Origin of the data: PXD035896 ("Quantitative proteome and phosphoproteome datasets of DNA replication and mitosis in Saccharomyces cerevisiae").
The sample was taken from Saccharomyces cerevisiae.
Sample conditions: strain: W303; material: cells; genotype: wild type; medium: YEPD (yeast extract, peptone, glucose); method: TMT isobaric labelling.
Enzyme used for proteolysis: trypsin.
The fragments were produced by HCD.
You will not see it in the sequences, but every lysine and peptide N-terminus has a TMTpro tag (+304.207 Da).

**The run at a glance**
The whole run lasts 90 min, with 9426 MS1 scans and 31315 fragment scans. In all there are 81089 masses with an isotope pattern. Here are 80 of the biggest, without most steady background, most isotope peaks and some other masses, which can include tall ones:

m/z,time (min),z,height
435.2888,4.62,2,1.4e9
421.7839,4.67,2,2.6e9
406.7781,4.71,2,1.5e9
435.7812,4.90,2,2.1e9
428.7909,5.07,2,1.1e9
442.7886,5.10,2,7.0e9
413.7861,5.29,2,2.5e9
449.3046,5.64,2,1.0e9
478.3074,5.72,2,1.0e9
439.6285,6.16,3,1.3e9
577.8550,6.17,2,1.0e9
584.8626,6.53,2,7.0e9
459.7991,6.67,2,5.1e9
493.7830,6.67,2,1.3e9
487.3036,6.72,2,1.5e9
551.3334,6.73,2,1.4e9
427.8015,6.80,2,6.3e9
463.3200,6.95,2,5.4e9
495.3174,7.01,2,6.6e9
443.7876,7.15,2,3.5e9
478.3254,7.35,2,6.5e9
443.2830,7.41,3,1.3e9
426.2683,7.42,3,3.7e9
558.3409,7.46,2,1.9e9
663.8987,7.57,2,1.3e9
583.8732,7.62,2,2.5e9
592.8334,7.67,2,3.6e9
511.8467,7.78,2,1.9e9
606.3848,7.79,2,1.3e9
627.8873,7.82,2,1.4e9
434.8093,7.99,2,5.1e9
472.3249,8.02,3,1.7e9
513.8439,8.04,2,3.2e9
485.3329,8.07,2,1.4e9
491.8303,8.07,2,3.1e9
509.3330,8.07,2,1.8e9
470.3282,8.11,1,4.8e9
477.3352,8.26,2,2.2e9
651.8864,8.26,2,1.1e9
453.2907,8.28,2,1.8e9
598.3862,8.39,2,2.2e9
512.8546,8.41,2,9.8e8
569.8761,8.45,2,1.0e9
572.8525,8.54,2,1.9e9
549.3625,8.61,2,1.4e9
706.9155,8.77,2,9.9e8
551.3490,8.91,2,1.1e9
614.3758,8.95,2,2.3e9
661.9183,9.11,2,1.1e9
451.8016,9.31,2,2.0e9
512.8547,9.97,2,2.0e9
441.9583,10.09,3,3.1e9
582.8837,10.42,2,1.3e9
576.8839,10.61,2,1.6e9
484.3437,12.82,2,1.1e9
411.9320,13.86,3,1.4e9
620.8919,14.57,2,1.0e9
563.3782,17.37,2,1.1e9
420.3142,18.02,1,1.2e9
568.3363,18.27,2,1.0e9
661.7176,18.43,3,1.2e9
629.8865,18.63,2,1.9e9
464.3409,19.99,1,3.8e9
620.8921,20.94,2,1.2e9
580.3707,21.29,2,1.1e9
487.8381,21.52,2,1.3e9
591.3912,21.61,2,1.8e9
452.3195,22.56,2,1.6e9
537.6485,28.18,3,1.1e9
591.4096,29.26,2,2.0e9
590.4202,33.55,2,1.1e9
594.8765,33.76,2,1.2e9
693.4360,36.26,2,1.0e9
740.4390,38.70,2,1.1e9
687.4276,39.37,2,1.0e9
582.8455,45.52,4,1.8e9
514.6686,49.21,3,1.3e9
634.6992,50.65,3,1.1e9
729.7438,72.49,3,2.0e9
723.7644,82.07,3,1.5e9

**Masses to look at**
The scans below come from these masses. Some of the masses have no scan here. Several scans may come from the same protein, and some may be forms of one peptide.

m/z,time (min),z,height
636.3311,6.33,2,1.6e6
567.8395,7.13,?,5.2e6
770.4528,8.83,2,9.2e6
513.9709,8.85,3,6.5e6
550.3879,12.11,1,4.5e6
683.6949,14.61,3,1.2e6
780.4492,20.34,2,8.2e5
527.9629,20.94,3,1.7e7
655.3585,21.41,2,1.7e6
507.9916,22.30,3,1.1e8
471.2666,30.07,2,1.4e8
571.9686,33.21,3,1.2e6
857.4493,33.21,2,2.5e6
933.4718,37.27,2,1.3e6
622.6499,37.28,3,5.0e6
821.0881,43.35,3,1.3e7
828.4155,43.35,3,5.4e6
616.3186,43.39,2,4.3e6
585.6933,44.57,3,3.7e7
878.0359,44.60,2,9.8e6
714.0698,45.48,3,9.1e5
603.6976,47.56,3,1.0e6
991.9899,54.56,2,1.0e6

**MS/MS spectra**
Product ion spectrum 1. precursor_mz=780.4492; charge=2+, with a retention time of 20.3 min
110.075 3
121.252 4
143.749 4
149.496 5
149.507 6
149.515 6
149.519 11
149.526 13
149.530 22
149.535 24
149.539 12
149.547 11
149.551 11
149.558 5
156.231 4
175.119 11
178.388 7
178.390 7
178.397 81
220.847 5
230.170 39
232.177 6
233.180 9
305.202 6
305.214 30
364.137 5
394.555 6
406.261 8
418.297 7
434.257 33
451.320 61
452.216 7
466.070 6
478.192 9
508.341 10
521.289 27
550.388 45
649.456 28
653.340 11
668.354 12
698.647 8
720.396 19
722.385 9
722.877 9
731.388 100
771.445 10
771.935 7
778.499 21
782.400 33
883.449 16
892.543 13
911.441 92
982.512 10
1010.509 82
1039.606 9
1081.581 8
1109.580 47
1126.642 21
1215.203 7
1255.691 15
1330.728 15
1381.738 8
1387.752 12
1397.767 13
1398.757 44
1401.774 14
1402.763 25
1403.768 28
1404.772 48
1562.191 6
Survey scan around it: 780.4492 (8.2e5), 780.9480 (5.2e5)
Marked peaks:
911.441: b5
1010.509: b6
451.320: y1
1109.580: b7
550.388: y2
782.400: b4
434.257: b1
305.214: tag ion
649.456: y3
521.289: b2
1126.642: y7
778.499: y4
883.449: a5
892.543: y5
668.354: b3
771.445: precursor-H2O 2+
982.512: a6
1039.606: y6
478.192: int. SFNE
406.261: a1
1081.581: a7
771.935: precursor-NH3 2+
Matches: {"ESFNEVVK": 0.99}

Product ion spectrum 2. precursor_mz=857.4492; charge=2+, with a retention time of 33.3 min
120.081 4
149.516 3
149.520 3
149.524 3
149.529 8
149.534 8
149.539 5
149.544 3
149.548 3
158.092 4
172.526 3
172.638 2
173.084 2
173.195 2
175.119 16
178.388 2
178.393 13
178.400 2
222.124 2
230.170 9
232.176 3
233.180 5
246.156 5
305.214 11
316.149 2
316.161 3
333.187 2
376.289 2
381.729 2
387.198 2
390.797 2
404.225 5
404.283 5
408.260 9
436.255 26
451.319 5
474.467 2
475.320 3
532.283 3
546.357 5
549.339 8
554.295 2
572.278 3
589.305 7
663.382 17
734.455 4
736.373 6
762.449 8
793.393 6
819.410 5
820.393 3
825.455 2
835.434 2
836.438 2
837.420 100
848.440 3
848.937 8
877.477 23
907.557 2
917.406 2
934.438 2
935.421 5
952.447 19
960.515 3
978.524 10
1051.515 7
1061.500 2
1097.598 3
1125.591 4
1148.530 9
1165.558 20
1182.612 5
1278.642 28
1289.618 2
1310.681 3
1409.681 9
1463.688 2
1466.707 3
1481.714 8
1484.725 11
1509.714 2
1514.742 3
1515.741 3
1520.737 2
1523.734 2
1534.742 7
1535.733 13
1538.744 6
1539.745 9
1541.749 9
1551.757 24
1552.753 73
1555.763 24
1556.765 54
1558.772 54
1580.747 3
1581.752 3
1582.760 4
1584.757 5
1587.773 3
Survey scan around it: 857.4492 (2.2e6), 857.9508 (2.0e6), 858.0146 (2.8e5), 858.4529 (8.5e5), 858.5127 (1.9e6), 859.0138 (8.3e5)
Marked peaks:
837.420: y8
1278.642: y12
436.255: b1
877.477: b5
1165.558: y11
952.447: y9
663.382: b3
175.119: y1
305.214: tag ion
978.524: b6
408.260: a1
1148.530: y11-NH3
549.339: b2
762.449: b4
848.937: precursor-NH3 2+
1051.515: y10
589.305: y6
736.373: y7
246.156: y2
935.421: y9-NH3
1182.612: b8
819.410: y8-H2O
404.225: y4
120.081: imm F
734.455: a4
1125.591: b7
158.092: y1-NH3
960.515: b6-H2O
820.393: y8-NH3
532.283: y5
316.161: y3-NH3
848.440: precursor-H2O 2+
1310.681: b9
1097.598: a7
572.278: y6-NH3
387.198: y4-NH3
333.187: y3
934.438: y9-H2O
316.149: int. VDT
Matches: {"MLNVDTFGQASAR": 0.99}

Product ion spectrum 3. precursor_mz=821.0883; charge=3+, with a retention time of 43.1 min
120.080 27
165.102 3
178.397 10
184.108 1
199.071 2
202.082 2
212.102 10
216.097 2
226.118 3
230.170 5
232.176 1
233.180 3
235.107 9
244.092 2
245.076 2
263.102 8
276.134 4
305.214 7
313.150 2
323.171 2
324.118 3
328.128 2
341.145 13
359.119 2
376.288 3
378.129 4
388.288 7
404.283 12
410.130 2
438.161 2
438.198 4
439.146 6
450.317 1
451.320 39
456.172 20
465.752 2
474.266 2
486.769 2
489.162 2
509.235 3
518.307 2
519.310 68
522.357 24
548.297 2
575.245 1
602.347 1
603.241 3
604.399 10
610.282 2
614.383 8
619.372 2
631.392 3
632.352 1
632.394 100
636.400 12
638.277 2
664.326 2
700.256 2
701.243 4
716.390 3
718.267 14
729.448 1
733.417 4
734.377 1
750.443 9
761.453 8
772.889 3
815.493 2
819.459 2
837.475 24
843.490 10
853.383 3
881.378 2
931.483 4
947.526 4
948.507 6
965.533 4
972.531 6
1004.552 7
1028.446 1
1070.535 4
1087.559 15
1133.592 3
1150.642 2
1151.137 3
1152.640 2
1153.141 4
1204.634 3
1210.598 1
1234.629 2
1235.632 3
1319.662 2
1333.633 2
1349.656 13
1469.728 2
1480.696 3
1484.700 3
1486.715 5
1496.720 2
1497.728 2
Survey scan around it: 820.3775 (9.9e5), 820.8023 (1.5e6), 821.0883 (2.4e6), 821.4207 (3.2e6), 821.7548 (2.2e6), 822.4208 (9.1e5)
Marked peaks:
632.394: b3
519.310: b2
451.320: y1
120.080: imm F
837.475: y5
522.357: y2
456.172: int. PNED
1087.559: b7
718.267: int. PNEDFD
341.145: int. PNE
1349.656: b9
404.283: b1
636.400: y3
212.102: int. PN
604.399: a3
843.490: b5
750.443: y4
235.107: int. DF-CO
263.102: int. DF
614.383: b3-H2O
305.214: tag ion
972.531: b6
948.507: y6-NH3
965.533: y6
733.417: y4-NH3
378.129: int. DFD
947.526: y6-H2O
276.134: int. FQ
1070.535: b7-NH3
1235.632: b8 isotope
376.288: a1
603.241: int. PNEDF
1234.629: b8
216.097: int. QS
619.372: y3-NH3
1497.728: b10 isotope
1496.720: b10
202.082: int. SN
474.266: y6-H2O 2+
245.076: int. ED
244.092: int. NE
819.459: y5-H2O
815.493: a5
359.119: int. NED
729.448: b4
1210.598: y8-NH3
184.108: int. PN-CO
Matches: {"VDIPNEDFDFQSNNAK": 0.99}

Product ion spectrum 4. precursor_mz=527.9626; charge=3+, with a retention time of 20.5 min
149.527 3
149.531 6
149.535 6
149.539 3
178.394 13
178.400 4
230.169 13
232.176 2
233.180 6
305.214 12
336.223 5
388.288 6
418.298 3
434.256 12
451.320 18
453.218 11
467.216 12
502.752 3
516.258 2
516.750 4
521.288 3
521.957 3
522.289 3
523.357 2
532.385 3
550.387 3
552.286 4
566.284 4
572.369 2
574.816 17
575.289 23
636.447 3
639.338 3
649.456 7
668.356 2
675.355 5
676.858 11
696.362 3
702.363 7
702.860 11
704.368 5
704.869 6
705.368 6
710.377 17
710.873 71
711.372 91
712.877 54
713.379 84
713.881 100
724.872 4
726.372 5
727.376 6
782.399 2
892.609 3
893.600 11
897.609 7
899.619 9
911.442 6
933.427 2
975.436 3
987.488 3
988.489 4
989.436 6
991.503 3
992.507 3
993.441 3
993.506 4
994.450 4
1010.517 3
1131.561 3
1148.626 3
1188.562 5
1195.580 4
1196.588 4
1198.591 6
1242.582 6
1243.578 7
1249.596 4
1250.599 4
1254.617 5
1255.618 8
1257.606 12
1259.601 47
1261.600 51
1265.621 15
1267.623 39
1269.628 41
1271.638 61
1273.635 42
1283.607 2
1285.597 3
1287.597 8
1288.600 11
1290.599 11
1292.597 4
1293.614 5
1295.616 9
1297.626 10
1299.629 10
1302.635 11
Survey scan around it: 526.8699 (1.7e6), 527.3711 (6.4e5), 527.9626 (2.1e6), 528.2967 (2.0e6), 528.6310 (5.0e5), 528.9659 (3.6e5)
Marked peaks:
451.320: y1
574.816: y7 2+
434.256: b1
305.214: tag ion
649.456: y3
550.387: y2
522.289: precursor-NH3 3+
1148.626: y7
1131.561: b7
521.288: b2
521.957: precursor-H2O 3+
782.399: b4
668.356: b3
933.427: b5
Matches: {"ESFNEVVK and a sodium ion in place of a proton (+21.982 Da), position not fixed by the fragments": 0.40, "another sequence or form": 0.60}

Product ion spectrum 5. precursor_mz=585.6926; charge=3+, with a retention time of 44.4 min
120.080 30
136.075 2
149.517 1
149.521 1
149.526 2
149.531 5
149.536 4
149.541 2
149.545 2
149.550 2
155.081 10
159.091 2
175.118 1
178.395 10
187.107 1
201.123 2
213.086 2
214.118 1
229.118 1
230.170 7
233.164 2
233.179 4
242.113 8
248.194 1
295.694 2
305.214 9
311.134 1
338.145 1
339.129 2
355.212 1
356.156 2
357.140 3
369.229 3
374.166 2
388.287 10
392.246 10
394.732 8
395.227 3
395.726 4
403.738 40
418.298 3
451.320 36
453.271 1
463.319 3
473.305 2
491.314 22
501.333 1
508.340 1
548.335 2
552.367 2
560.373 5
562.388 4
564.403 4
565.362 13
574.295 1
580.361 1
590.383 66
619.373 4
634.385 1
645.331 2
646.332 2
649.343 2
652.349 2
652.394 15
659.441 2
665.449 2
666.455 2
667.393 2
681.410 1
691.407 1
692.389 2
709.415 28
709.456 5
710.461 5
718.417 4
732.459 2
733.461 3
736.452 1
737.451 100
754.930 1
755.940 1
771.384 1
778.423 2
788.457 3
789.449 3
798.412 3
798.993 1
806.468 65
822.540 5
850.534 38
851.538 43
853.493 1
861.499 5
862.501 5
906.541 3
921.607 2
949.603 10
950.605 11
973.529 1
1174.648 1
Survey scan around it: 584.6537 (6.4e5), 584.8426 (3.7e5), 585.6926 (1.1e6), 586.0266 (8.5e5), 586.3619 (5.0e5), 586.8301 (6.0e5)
Marked peaks:
737.451: b4
590.383: b3
806.468: y5
403.738: y5 2+
850.534: b5
451.320: y1
120.080: imm F
709.415: y4
491.314: b2
652.394: y3
565.362: y2
950.605: b6 isotope
392.246: b1
155.081: int. PG
949.603: b6
305.214: tag ion
394.732: y5-H2O 2+
242.113: int. PGS
822.540: a5
709.456: a4
562.388: a3
463.319: a2
788.457: y5-H2O
395.227: y5-NH3 2+
789.449: y5-NH3
356.156: int. PGSN
692.389: y4-NH3
473.305: b2-H2O
921.607: a6
548.335: y2-NH3
691.407: y4-H2O
634.385: y3-H2O
453.271: y6 2+
355.212: y4 2+
Matches: {"SVVFIVPGSNK": 0.99}

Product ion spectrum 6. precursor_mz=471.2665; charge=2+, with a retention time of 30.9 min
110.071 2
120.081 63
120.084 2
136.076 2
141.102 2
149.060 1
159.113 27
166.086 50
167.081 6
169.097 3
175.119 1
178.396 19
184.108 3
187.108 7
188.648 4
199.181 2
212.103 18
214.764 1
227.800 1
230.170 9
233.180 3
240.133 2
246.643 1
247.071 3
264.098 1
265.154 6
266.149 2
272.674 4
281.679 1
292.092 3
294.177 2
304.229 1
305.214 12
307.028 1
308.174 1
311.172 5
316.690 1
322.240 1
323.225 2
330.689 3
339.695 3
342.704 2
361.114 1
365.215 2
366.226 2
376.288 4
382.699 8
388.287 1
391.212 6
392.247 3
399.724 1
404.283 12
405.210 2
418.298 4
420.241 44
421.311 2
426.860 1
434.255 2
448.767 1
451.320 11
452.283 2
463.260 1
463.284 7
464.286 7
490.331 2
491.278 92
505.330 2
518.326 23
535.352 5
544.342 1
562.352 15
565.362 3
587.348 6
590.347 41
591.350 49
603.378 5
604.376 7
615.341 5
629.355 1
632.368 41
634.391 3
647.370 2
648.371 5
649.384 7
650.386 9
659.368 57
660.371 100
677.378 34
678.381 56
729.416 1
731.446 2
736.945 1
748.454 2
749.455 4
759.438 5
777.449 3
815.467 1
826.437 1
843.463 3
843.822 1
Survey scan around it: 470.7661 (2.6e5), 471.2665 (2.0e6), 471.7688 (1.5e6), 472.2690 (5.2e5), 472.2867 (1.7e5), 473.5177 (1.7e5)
Marked peaks: nothing assigned
Matches: no confident match

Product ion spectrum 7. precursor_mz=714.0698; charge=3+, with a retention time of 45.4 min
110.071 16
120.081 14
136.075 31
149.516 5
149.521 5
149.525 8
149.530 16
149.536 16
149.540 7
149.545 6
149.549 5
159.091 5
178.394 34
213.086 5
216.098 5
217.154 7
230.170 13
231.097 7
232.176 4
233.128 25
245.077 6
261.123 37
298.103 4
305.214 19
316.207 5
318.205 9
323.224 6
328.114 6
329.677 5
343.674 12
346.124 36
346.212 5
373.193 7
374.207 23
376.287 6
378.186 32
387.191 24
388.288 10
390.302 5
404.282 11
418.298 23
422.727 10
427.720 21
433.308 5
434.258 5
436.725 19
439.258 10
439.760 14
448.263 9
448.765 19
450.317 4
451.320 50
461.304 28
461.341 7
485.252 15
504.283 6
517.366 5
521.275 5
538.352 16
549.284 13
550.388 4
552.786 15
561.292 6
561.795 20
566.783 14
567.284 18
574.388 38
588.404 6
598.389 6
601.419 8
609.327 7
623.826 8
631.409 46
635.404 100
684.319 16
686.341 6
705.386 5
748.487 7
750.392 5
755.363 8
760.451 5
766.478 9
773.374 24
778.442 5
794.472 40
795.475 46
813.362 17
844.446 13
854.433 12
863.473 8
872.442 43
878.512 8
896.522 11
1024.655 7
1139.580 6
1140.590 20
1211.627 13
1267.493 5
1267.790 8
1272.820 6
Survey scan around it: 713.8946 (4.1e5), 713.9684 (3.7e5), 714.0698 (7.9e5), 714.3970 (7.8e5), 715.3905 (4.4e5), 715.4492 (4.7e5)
Marked peaks:
635.404: y3
451.320: y1
872.442: b5
378.186: b4-H2O 2+
136.075: imm Y
387.191: b4 2+
773.374: b4
374.207: int. PYI
427.720: b5-H2O 2+
436.725: b5 2+
305.214: tag ion
567.284: b7 2+ isotope
538.352: y2
110.071: imm H
485.252: b6 2+
120.081: imm F
566.783: b7 2+
549.284: b2
844.446: a5
854.433: b5-H2O
343.674: b3 2+
318.205: y3 2+
755.363: b4-H2O
748.487: y4
686.341: b3
434.258: b1
521.275: int. PYIF
433.308: y1-H2O
Matches: {"EDHSVPYIFIPSK": 0.99}

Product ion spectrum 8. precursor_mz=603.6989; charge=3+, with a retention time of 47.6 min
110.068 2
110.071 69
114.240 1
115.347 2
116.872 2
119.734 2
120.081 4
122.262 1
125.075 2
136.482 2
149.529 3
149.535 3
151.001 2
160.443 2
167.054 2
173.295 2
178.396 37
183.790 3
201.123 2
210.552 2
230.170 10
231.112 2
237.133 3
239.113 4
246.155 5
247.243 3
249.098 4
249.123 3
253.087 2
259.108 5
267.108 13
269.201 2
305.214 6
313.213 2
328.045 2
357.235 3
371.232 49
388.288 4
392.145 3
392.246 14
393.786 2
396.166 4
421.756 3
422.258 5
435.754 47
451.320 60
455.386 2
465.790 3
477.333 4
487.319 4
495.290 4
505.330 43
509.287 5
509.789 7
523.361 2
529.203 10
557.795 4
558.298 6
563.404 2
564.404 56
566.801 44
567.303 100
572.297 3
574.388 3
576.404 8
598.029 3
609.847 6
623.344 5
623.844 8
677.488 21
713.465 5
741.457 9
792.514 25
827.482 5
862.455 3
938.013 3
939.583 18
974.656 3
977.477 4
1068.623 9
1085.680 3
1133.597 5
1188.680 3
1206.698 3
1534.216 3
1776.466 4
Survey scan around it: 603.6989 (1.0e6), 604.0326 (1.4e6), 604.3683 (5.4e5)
Marked peaks:
110.071: imm H
451.320: y1
564.404: y2
371.232: b4 2+
435.754: b5 2+
566.801: b7 2+
505.330: b2
792.514: y4
677.488: y3
939.583: y5
392.246: b1
267.108: int. HE
529.203: int. HEFD
741.457: b4
1068.623: y6
576.404: a3
305.214: tag ion
713.465: a4
623.344: b8 2+
509.287: b6 2+
239.113: int. HE-CO
249.098: int. HE-H2O
477.333: a2
487.319: b2-H2O
120.081: imm F
557.795: b7-H2O 2+
392.145: int. EFD
237.133: int. VH
Matches: {"SIVHEFDIIK": 0.99}

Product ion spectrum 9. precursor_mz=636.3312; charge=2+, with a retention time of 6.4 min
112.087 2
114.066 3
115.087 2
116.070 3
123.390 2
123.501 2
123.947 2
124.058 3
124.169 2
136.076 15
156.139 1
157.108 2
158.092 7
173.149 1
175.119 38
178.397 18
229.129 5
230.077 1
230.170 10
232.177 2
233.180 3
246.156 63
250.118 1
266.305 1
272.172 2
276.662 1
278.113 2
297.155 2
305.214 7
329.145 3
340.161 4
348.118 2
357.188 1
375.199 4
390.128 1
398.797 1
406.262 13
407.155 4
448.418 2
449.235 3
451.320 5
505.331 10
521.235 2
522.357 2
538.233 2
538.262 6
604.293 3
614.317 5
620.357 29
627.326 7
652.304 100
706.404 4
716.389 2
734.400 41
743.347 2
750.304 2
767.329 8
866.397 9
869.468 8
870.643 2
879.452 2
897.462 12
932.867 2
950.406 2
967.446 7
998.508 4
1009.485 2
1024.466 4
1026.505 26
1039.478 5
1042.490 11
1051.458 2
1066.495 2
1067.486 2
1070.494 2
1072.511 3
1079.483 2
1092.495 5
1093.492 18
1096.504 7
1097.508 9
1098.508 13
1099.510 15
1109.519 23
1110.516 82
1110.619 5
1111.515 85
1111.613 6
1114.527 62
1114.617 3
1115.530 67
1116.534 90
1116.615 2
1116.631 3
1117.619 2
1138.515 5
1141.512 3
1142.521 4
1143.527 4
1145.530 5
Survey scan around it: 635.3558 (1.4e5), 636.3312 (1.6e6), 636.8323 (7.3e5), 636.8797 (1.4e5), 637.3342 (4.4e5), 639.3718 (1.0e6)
Marked peaks:
652.304: y5
246.156: y2
734.400: b4
175.119: y1
620.357: b3
1026.505: b6
136.076: imm Y
406.262: b1
897.462: b5
505.331: b2
866.397: y7
767.329: y6
869.468: a5
627.326: precursor-H2O 2+
158.092: y1-NH3
305.214: tag ion
538.262: y4
229.129: y2-NH3
706.404: a4
998.508: a6
407.155: int. NYE
375.199: y3
329.145: int. VDN
750.304: y6-NH3
879.452: b5-H2O
157.108: y1-H2O
112.087: imm R-NH3
1009.485: b6-NH3
716.389: b4-H2O
521.235: y4-NH3
357.188: y3-H2O
Matches: {"TVDNYEAR": 0.99}

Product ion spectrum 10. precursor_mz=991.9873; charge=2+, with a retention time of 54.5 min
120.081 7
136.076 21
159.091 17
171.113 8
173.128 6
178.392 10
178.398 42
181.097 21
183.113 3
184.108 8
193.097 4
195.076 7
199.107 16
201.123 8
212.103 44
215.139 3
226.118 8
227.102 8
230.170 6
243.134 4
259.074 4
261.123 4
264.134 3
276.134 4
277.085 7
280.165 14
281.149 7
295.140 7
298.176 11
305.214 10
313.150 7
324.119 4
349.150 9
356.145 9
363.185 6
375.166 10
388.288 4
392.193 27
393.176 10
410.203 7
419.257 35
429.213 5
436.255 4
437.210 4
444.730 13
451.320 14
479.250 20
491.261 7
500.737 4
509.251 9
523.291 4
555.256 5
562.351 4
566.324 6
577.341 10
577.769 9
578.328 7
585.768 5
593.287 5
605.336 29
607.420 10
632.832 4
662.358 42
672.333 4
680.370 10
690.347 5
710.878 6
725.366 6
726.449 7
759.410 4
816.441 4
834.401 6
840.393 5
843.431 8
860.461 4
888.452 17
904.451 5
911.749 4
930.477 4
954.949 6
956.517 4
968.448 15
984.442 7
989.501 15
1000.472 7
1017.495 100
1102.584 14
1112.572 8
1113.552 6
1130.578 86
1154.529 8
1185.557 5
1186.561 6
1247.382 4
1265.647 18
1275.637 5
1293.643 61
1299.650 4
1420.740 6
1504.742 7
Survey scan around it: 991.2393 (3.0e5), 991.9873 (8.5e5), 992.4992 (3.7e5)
Marked peaks:
1017.495: b6
1130.578: b7
1293.643: b8
212.103: int. PN
662.358: b3
419.257: b1
605.336: b2
136.076: imm Y
181.097: int. PT-H2O
479.250: y4
1265.647: a8
888.452: b5
159.091: imm W
199.107: int. PT
989.501: a6
1102.584: a7
280.165: int. PTV-H2O
298.176: int. PTV
375.166: int. YPN
577.341: a2
305.214: tag ion
356.145: int. PEE
201.123: int. TV
171.113: int. PT-CO
184.108: int. PN-CO
1112.572: b7-H2O
227.102: int. PE
1000.472: b6-NH3
1504.742: b10
281.149: y2
295.140: int. NPT-H2O
313.150: int. NPT
410.203: int. PNPT
1113.552: b7-NH3
173.128: int. TV-CO
593.287: y5
690.347: y6
1275.637: b8-H2O
243.134: int. EI
261.123: int. YP
672.333: y6-H2O
759.410: b4
860.461: a5
215.139: int. EI-CO
183.113: int. TV-H2O
Matches: {"NWGPEEIYPNPTVY": 0.90}

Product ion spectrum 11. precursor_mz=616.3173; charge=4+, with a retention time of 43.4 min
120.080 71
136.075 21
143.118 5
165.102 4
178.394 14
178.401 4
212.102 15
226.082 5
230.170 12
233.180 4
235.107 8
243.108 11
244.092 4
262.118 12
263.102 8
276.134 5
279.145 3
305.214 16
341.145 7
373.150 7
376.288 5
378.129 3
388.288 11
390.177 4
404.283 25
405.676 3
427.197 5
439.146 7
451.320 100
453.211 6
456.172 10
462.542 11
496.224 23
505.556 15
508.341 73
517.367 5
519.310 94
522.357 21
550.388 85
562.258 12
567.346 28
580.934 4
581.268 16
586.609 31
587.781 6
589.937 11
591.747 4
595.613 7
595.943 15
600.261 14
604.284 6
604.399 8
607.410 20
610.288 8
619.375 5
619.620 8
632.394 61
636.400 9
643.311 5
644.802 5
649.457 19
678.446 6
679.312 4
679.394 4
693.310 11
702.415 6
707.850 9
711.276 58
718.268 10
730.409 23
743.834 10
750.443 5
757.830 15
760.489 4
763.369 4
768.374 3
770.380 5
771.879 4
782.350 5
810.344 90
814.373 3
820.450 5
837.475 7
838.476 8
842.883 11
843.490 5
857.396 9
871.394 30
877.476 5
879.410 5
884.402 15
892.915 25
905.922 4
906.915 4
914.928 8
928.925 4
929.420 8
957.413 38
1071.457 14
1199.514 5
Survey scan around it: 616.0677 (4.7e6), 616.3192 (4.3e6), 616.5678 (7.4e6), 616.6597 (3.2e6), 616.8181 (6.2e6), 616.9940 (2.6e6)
Marked peaks:
451.320: y1
519.310: b2
120.080: imm F
632.394: b3
404.283: b1
522.357: y2
305.214: tag ion
456.172: int. PNED
718.268: int. PNEDFD
636.400: y3
838.476: y5 isotope
604.399: a3
341.145: int. PNE
837.475: y5
820.450: y5-NH3
376.288: a1
750.443: y4
843.490: b5
619.375: y3-NH3
906.915: y13-NH3 2+
378.129: int. DFD
Matches: {"VDIPNEDFDFQSNNAK via the M+1 peak": 0.99}

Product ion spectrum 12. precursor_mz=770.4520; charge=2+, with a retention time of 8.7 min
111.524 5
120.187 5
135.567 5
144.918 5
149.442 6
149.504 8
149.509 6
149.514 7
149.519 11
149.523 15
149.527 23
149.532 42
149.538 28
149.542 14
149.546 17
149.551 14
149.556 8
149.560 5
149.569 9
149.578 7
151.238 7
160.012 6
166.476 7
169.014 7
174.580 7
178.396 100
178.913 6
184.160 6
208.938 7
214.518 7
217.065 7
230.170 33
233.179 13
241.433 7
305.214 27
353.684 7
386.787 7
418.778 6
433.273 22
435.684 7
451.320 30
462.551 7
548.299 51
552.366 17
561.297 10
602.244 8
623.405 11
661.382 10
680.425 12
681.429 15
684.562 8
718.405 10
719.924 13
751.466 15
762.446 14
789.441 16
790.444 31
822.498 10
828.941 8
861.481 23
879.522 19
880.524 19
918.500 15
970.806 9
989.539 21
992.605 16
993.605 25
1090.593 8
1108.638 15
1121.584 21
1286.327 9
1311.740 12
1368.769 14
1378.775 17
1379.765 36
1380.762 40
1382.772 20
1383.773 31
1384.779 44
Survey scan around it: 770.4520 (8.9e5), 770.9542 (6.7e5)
Marked peaks:
548.299: b2
451.320: y1
305.214: tag ion
433.273: b1
880.524: y7 isotope
879.522: y7
552.366: y2
789.441: b5
992.605: y8
751.466: y5
680.425: y4
623.405: y3
661.382: b3
718.405: b4
822.498: y6
Matches: {"QDLGAAGATK": 0.99}

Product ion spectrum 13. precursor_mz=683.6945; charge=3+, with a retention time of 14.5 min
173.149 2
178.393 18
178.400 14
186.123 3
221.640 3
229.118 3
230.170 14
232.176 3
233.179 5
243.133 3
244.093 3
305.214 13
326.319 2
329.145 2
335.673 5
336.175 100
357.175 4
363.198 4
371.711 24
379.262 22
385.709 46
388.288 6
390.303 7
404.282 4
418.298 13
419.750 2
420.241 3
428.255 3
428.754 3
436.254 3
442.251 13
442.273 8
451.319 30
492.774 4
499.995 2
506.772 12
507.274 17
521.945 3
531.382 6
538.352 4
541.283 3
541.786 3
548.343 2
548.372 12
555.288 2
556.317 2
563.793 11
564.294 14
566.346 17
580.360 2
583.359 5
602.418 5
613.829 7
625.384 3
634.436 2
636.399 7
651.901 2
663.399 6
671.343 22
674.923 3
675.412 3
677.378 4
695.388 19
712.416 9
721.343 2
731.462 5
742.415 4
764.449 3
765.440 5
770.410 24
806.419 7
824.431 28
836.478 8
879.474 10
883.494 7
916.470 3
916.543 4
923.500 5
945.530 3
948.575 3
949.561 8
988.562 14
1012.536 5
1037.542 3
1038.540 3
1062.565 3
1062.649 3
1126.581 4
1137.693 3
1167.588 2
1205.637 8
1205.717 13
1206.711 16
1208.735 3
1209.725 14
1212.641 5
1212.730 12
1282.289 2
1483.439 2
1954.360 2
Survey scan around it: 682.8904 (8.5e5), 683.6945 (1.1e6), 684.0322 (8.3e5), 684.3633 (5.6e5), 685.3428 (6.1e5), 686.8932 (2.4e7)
Marked peaks:
336.175: b3 2+
385.709: b4 2+
451.319: y1
824.431: y4
770.410: b4
671.343: b3
695.388: y3
566.346: y2
564.294: b7 2+ isotope
442.251: b5 2+
305.214: tag ion
506.772: b6 2+
563.793: b7 2+
442.273: b1
806.419: y4-H2O
883.494: b5
1012.536: b6
923.500: y5
357.175: int. IEN
742.415: a4
1126.581: b7
677.378: y3-H2O
244.093: int. EN
1038.540: y6 isotope
1037.542: y6
221.640: b1 2+
243.133: int. IE
229.118: int. VE
556.317: b2
329.145: int. NDV
Matches: {"HNDVIENVEEDK": 0.99}

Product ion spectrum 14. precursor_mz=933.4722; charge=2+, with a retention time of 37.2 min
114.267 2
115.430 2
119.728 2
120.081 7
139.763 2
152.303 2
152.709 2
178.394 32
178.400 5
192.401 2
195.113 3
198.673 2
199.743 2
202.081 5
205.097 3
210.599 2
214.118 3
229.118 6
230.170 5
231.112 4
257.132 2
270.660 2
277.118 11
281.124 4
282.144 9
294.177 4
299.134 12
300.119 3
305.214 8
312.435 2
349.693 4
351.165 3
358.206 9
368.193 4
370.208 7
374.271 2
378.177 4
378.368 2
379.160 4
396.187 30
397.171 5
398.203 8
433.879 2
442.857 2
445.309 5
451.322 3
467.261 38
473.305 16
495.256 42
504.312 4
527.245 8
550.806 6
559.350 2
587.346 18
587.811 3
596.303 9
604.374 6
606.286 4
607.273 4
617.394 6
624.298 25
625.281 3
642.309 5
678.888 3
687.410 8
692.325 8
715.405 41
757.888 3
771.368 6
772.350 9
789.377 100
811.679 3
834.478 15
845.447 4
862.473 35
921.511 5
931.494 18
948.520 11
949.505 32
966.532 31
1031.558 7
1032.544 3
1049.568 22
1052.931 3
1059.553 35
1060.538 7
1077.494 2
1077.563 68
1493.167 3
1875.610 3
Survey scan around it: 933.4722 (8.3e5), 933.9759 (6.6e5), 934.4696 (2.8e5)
Marked peaks:
789.377: y7
1077.563: b7
495.256: int. PPSNV
715.405: b4
1059.553: b7-H2O
862.473: b5
949.505: b6
396.187: int. PPSN
624.298: int. PPSNVE
1049.568: a7
587.346: b3
931.494: b6-H2O
473.305: b2
834.478: a5
299.134: int. PSN
277.118: y2-H2O
282.144: int. PPS
772.350: y7-NH3
305.214: tag ion
692.325: y6
527.245: int. PSNVE
398.203: int. PSNV
687.410: a4
120.081: imm F
1060.538: b7-NH3
771.368: y7-H2O
229.118: int. VE
921.511: a6
202.081: int. SN
445.309: a2
845.447: b5-NH3
281.124: int. PSN-H2O
195.113: int. PP
214.118: int. NV
559.350: a3
374.271: a1
Matches: {"PANQFSQPPSNVEF": 0.99}

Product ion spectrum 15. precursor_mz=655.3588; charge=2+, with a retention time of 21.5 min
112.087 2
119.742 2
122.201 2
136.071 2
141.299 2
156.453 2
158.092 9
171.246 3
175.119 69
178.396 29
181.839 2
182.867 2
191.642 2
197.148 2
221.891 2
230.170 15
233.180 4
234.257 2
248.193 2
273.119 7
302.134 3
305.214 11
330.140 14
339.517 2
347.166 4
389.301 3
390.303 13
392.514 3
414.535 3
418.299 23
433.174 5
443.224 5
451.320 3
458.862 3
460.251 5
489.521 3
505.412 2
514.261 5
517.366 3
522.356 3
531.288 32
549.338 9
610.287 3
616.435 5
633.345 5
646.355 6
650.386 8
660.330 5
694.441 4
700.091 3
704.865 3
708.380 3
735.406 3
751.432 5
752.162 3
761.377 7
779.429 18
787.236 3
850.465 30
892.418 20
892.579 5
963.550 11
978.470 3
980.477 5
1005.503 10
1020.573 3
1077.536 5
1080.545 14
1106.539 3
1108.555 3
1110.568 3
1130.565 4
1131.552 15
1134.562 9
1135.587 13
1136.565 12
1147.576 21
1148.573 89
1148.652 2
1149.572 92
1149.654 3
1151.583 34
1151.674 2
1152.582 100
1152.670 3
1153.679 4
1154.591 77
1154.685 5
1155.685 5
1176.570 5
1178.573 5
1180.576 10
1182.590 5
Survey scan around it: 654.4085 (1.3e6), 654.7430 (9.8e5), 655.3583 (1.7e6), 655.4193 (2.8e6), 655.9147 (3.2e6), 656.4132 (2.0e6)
Marked peaks:
175.119: y1
531.288: y5
850.465: b5
418.299: b1
892.418: y8
779.429: b4
330.140: y3-NH3
1135.587: b8
390.303: a1
963.550: b6
305.214: tag ion
549.338: b2
158.092: y1-NH3
650.386: b3
761.377: y7
273.119: y2-NH3
646.355: precursor-H2O 2+
751.432: a4
514.261: y5-NH3
443.224: y4-NH3
433.174: int. MTEA
460.251: y4
660.330: y6
347.166: y3
1020.573: b7
302.134: int. TEA
112.087: imm R-NH3
Matches: {"LMTEAIGDR": 0.99}

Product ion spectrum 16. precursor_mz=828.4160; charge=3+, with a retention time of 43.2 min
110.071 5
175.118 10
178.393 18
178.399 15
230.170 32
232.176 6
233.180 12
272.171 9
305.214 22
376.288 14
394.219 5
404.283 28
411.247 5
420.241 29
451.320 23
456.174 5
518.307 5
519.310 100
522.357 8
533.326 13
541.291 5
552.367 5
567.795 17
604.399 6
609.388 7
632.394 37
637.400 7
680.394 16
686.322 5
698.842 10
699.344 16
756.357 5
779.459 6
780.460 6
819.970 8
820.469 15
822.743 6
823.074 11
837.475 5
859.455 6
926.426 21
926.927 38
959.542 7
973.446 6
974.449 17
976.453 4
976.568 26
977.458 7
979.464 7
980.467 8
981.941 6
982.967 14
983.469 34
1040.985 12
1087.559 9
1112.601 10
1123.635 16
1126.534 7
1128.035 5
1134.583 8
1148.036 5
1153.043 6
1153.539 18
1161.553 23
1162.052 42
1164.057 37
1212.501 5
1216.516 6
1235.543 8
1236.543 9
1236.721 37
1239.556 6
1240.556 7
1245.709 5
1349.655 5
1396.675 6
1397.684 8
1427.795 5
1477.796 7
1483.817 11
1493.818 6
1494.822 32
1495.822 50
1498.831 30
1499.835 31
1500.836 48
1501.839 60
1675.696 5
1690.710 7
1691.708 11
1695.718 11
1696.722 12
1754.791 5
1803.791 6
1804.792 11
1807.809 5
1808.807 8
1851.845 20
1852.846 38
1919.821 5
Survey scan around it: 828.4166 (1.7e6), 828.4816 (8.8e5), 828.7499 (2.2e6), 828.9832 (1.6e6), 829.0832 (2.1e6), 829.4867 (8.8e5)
Marked peaks: nothing assigned
Matches: no reliable match

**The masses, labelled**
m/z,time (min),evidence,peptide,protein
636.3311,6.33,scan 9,TVDNYEAR,NHP2
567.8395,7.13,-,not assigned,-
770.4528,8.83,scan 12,QDLGAAGATK,NHP2
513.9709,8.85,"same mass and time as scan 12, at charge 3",QDLGAAGATK,NHP2
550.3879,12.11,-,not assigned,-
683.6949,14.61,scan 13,HNDVIENVEEDK,PBI2
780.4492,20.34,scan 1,ESFNEVVK,NHP2
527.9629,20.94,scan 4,ESFNEVVK + a sodium ion in place of a proton (+21.982 Da) (site open) (only a guess),"NHP2, if the peptide is right"
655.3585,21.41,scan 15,LMTEAIGDR,GUA1
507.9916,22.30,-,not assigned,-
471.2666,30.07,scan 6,not assigned,-
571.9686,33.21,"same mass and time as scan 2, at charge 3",MLNVDTFGQASAR,SCD6
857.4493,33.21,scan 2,MLNVDTFGQASAR,SCD6
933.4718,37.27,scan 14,PANQFSQPPSNVEF,SCD6
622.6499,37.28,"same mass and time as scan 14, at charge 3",PANQFSQPPSNVEF,SCD6
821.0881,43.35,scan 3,VDIPNEDFDFQSNNAK,SCD6
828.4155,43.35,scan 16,not assigned,-
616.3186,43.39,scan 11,VDIPNEDFDFQSNNAK via the M+1 peak,SCD6
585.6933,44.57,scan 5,SVVFIVPGSNK,NHP2
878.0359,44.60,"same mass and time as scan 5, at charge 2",SVVFIVPGSNK,NHP2
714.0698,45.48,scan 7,EDHSVPYIFIPSK,NHP2
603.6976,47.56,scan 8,SIVHEFDIIK,PBI2
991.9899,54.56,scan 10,NWGPEEIYPNPTVY,SCD6

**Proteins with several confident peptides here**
- Scans 1, 5, 7, 9 and 12: 5 peptides of H/ACA ribonucleoprotein complex subunit NHP2 (NHP2, P32495). These scans cover residues 16-23, 95-117, 121-131 and 144-151 of its 156 residues. Scan 4 may belong here too.
- Scans 2, 3, 10, 11 and 14: 4 peptides of Protein SCD6 (SCD6, P45978). These scans cover residues 48-61, 198-213, 270-282 and 336-349 of its 349 residues.
- Scans 8 and 13: 2 peptides of Protease B inhibitor 2 (PBI2, P0CT04). These scans cover residues 31-40 and 59-70 of its 75 residues.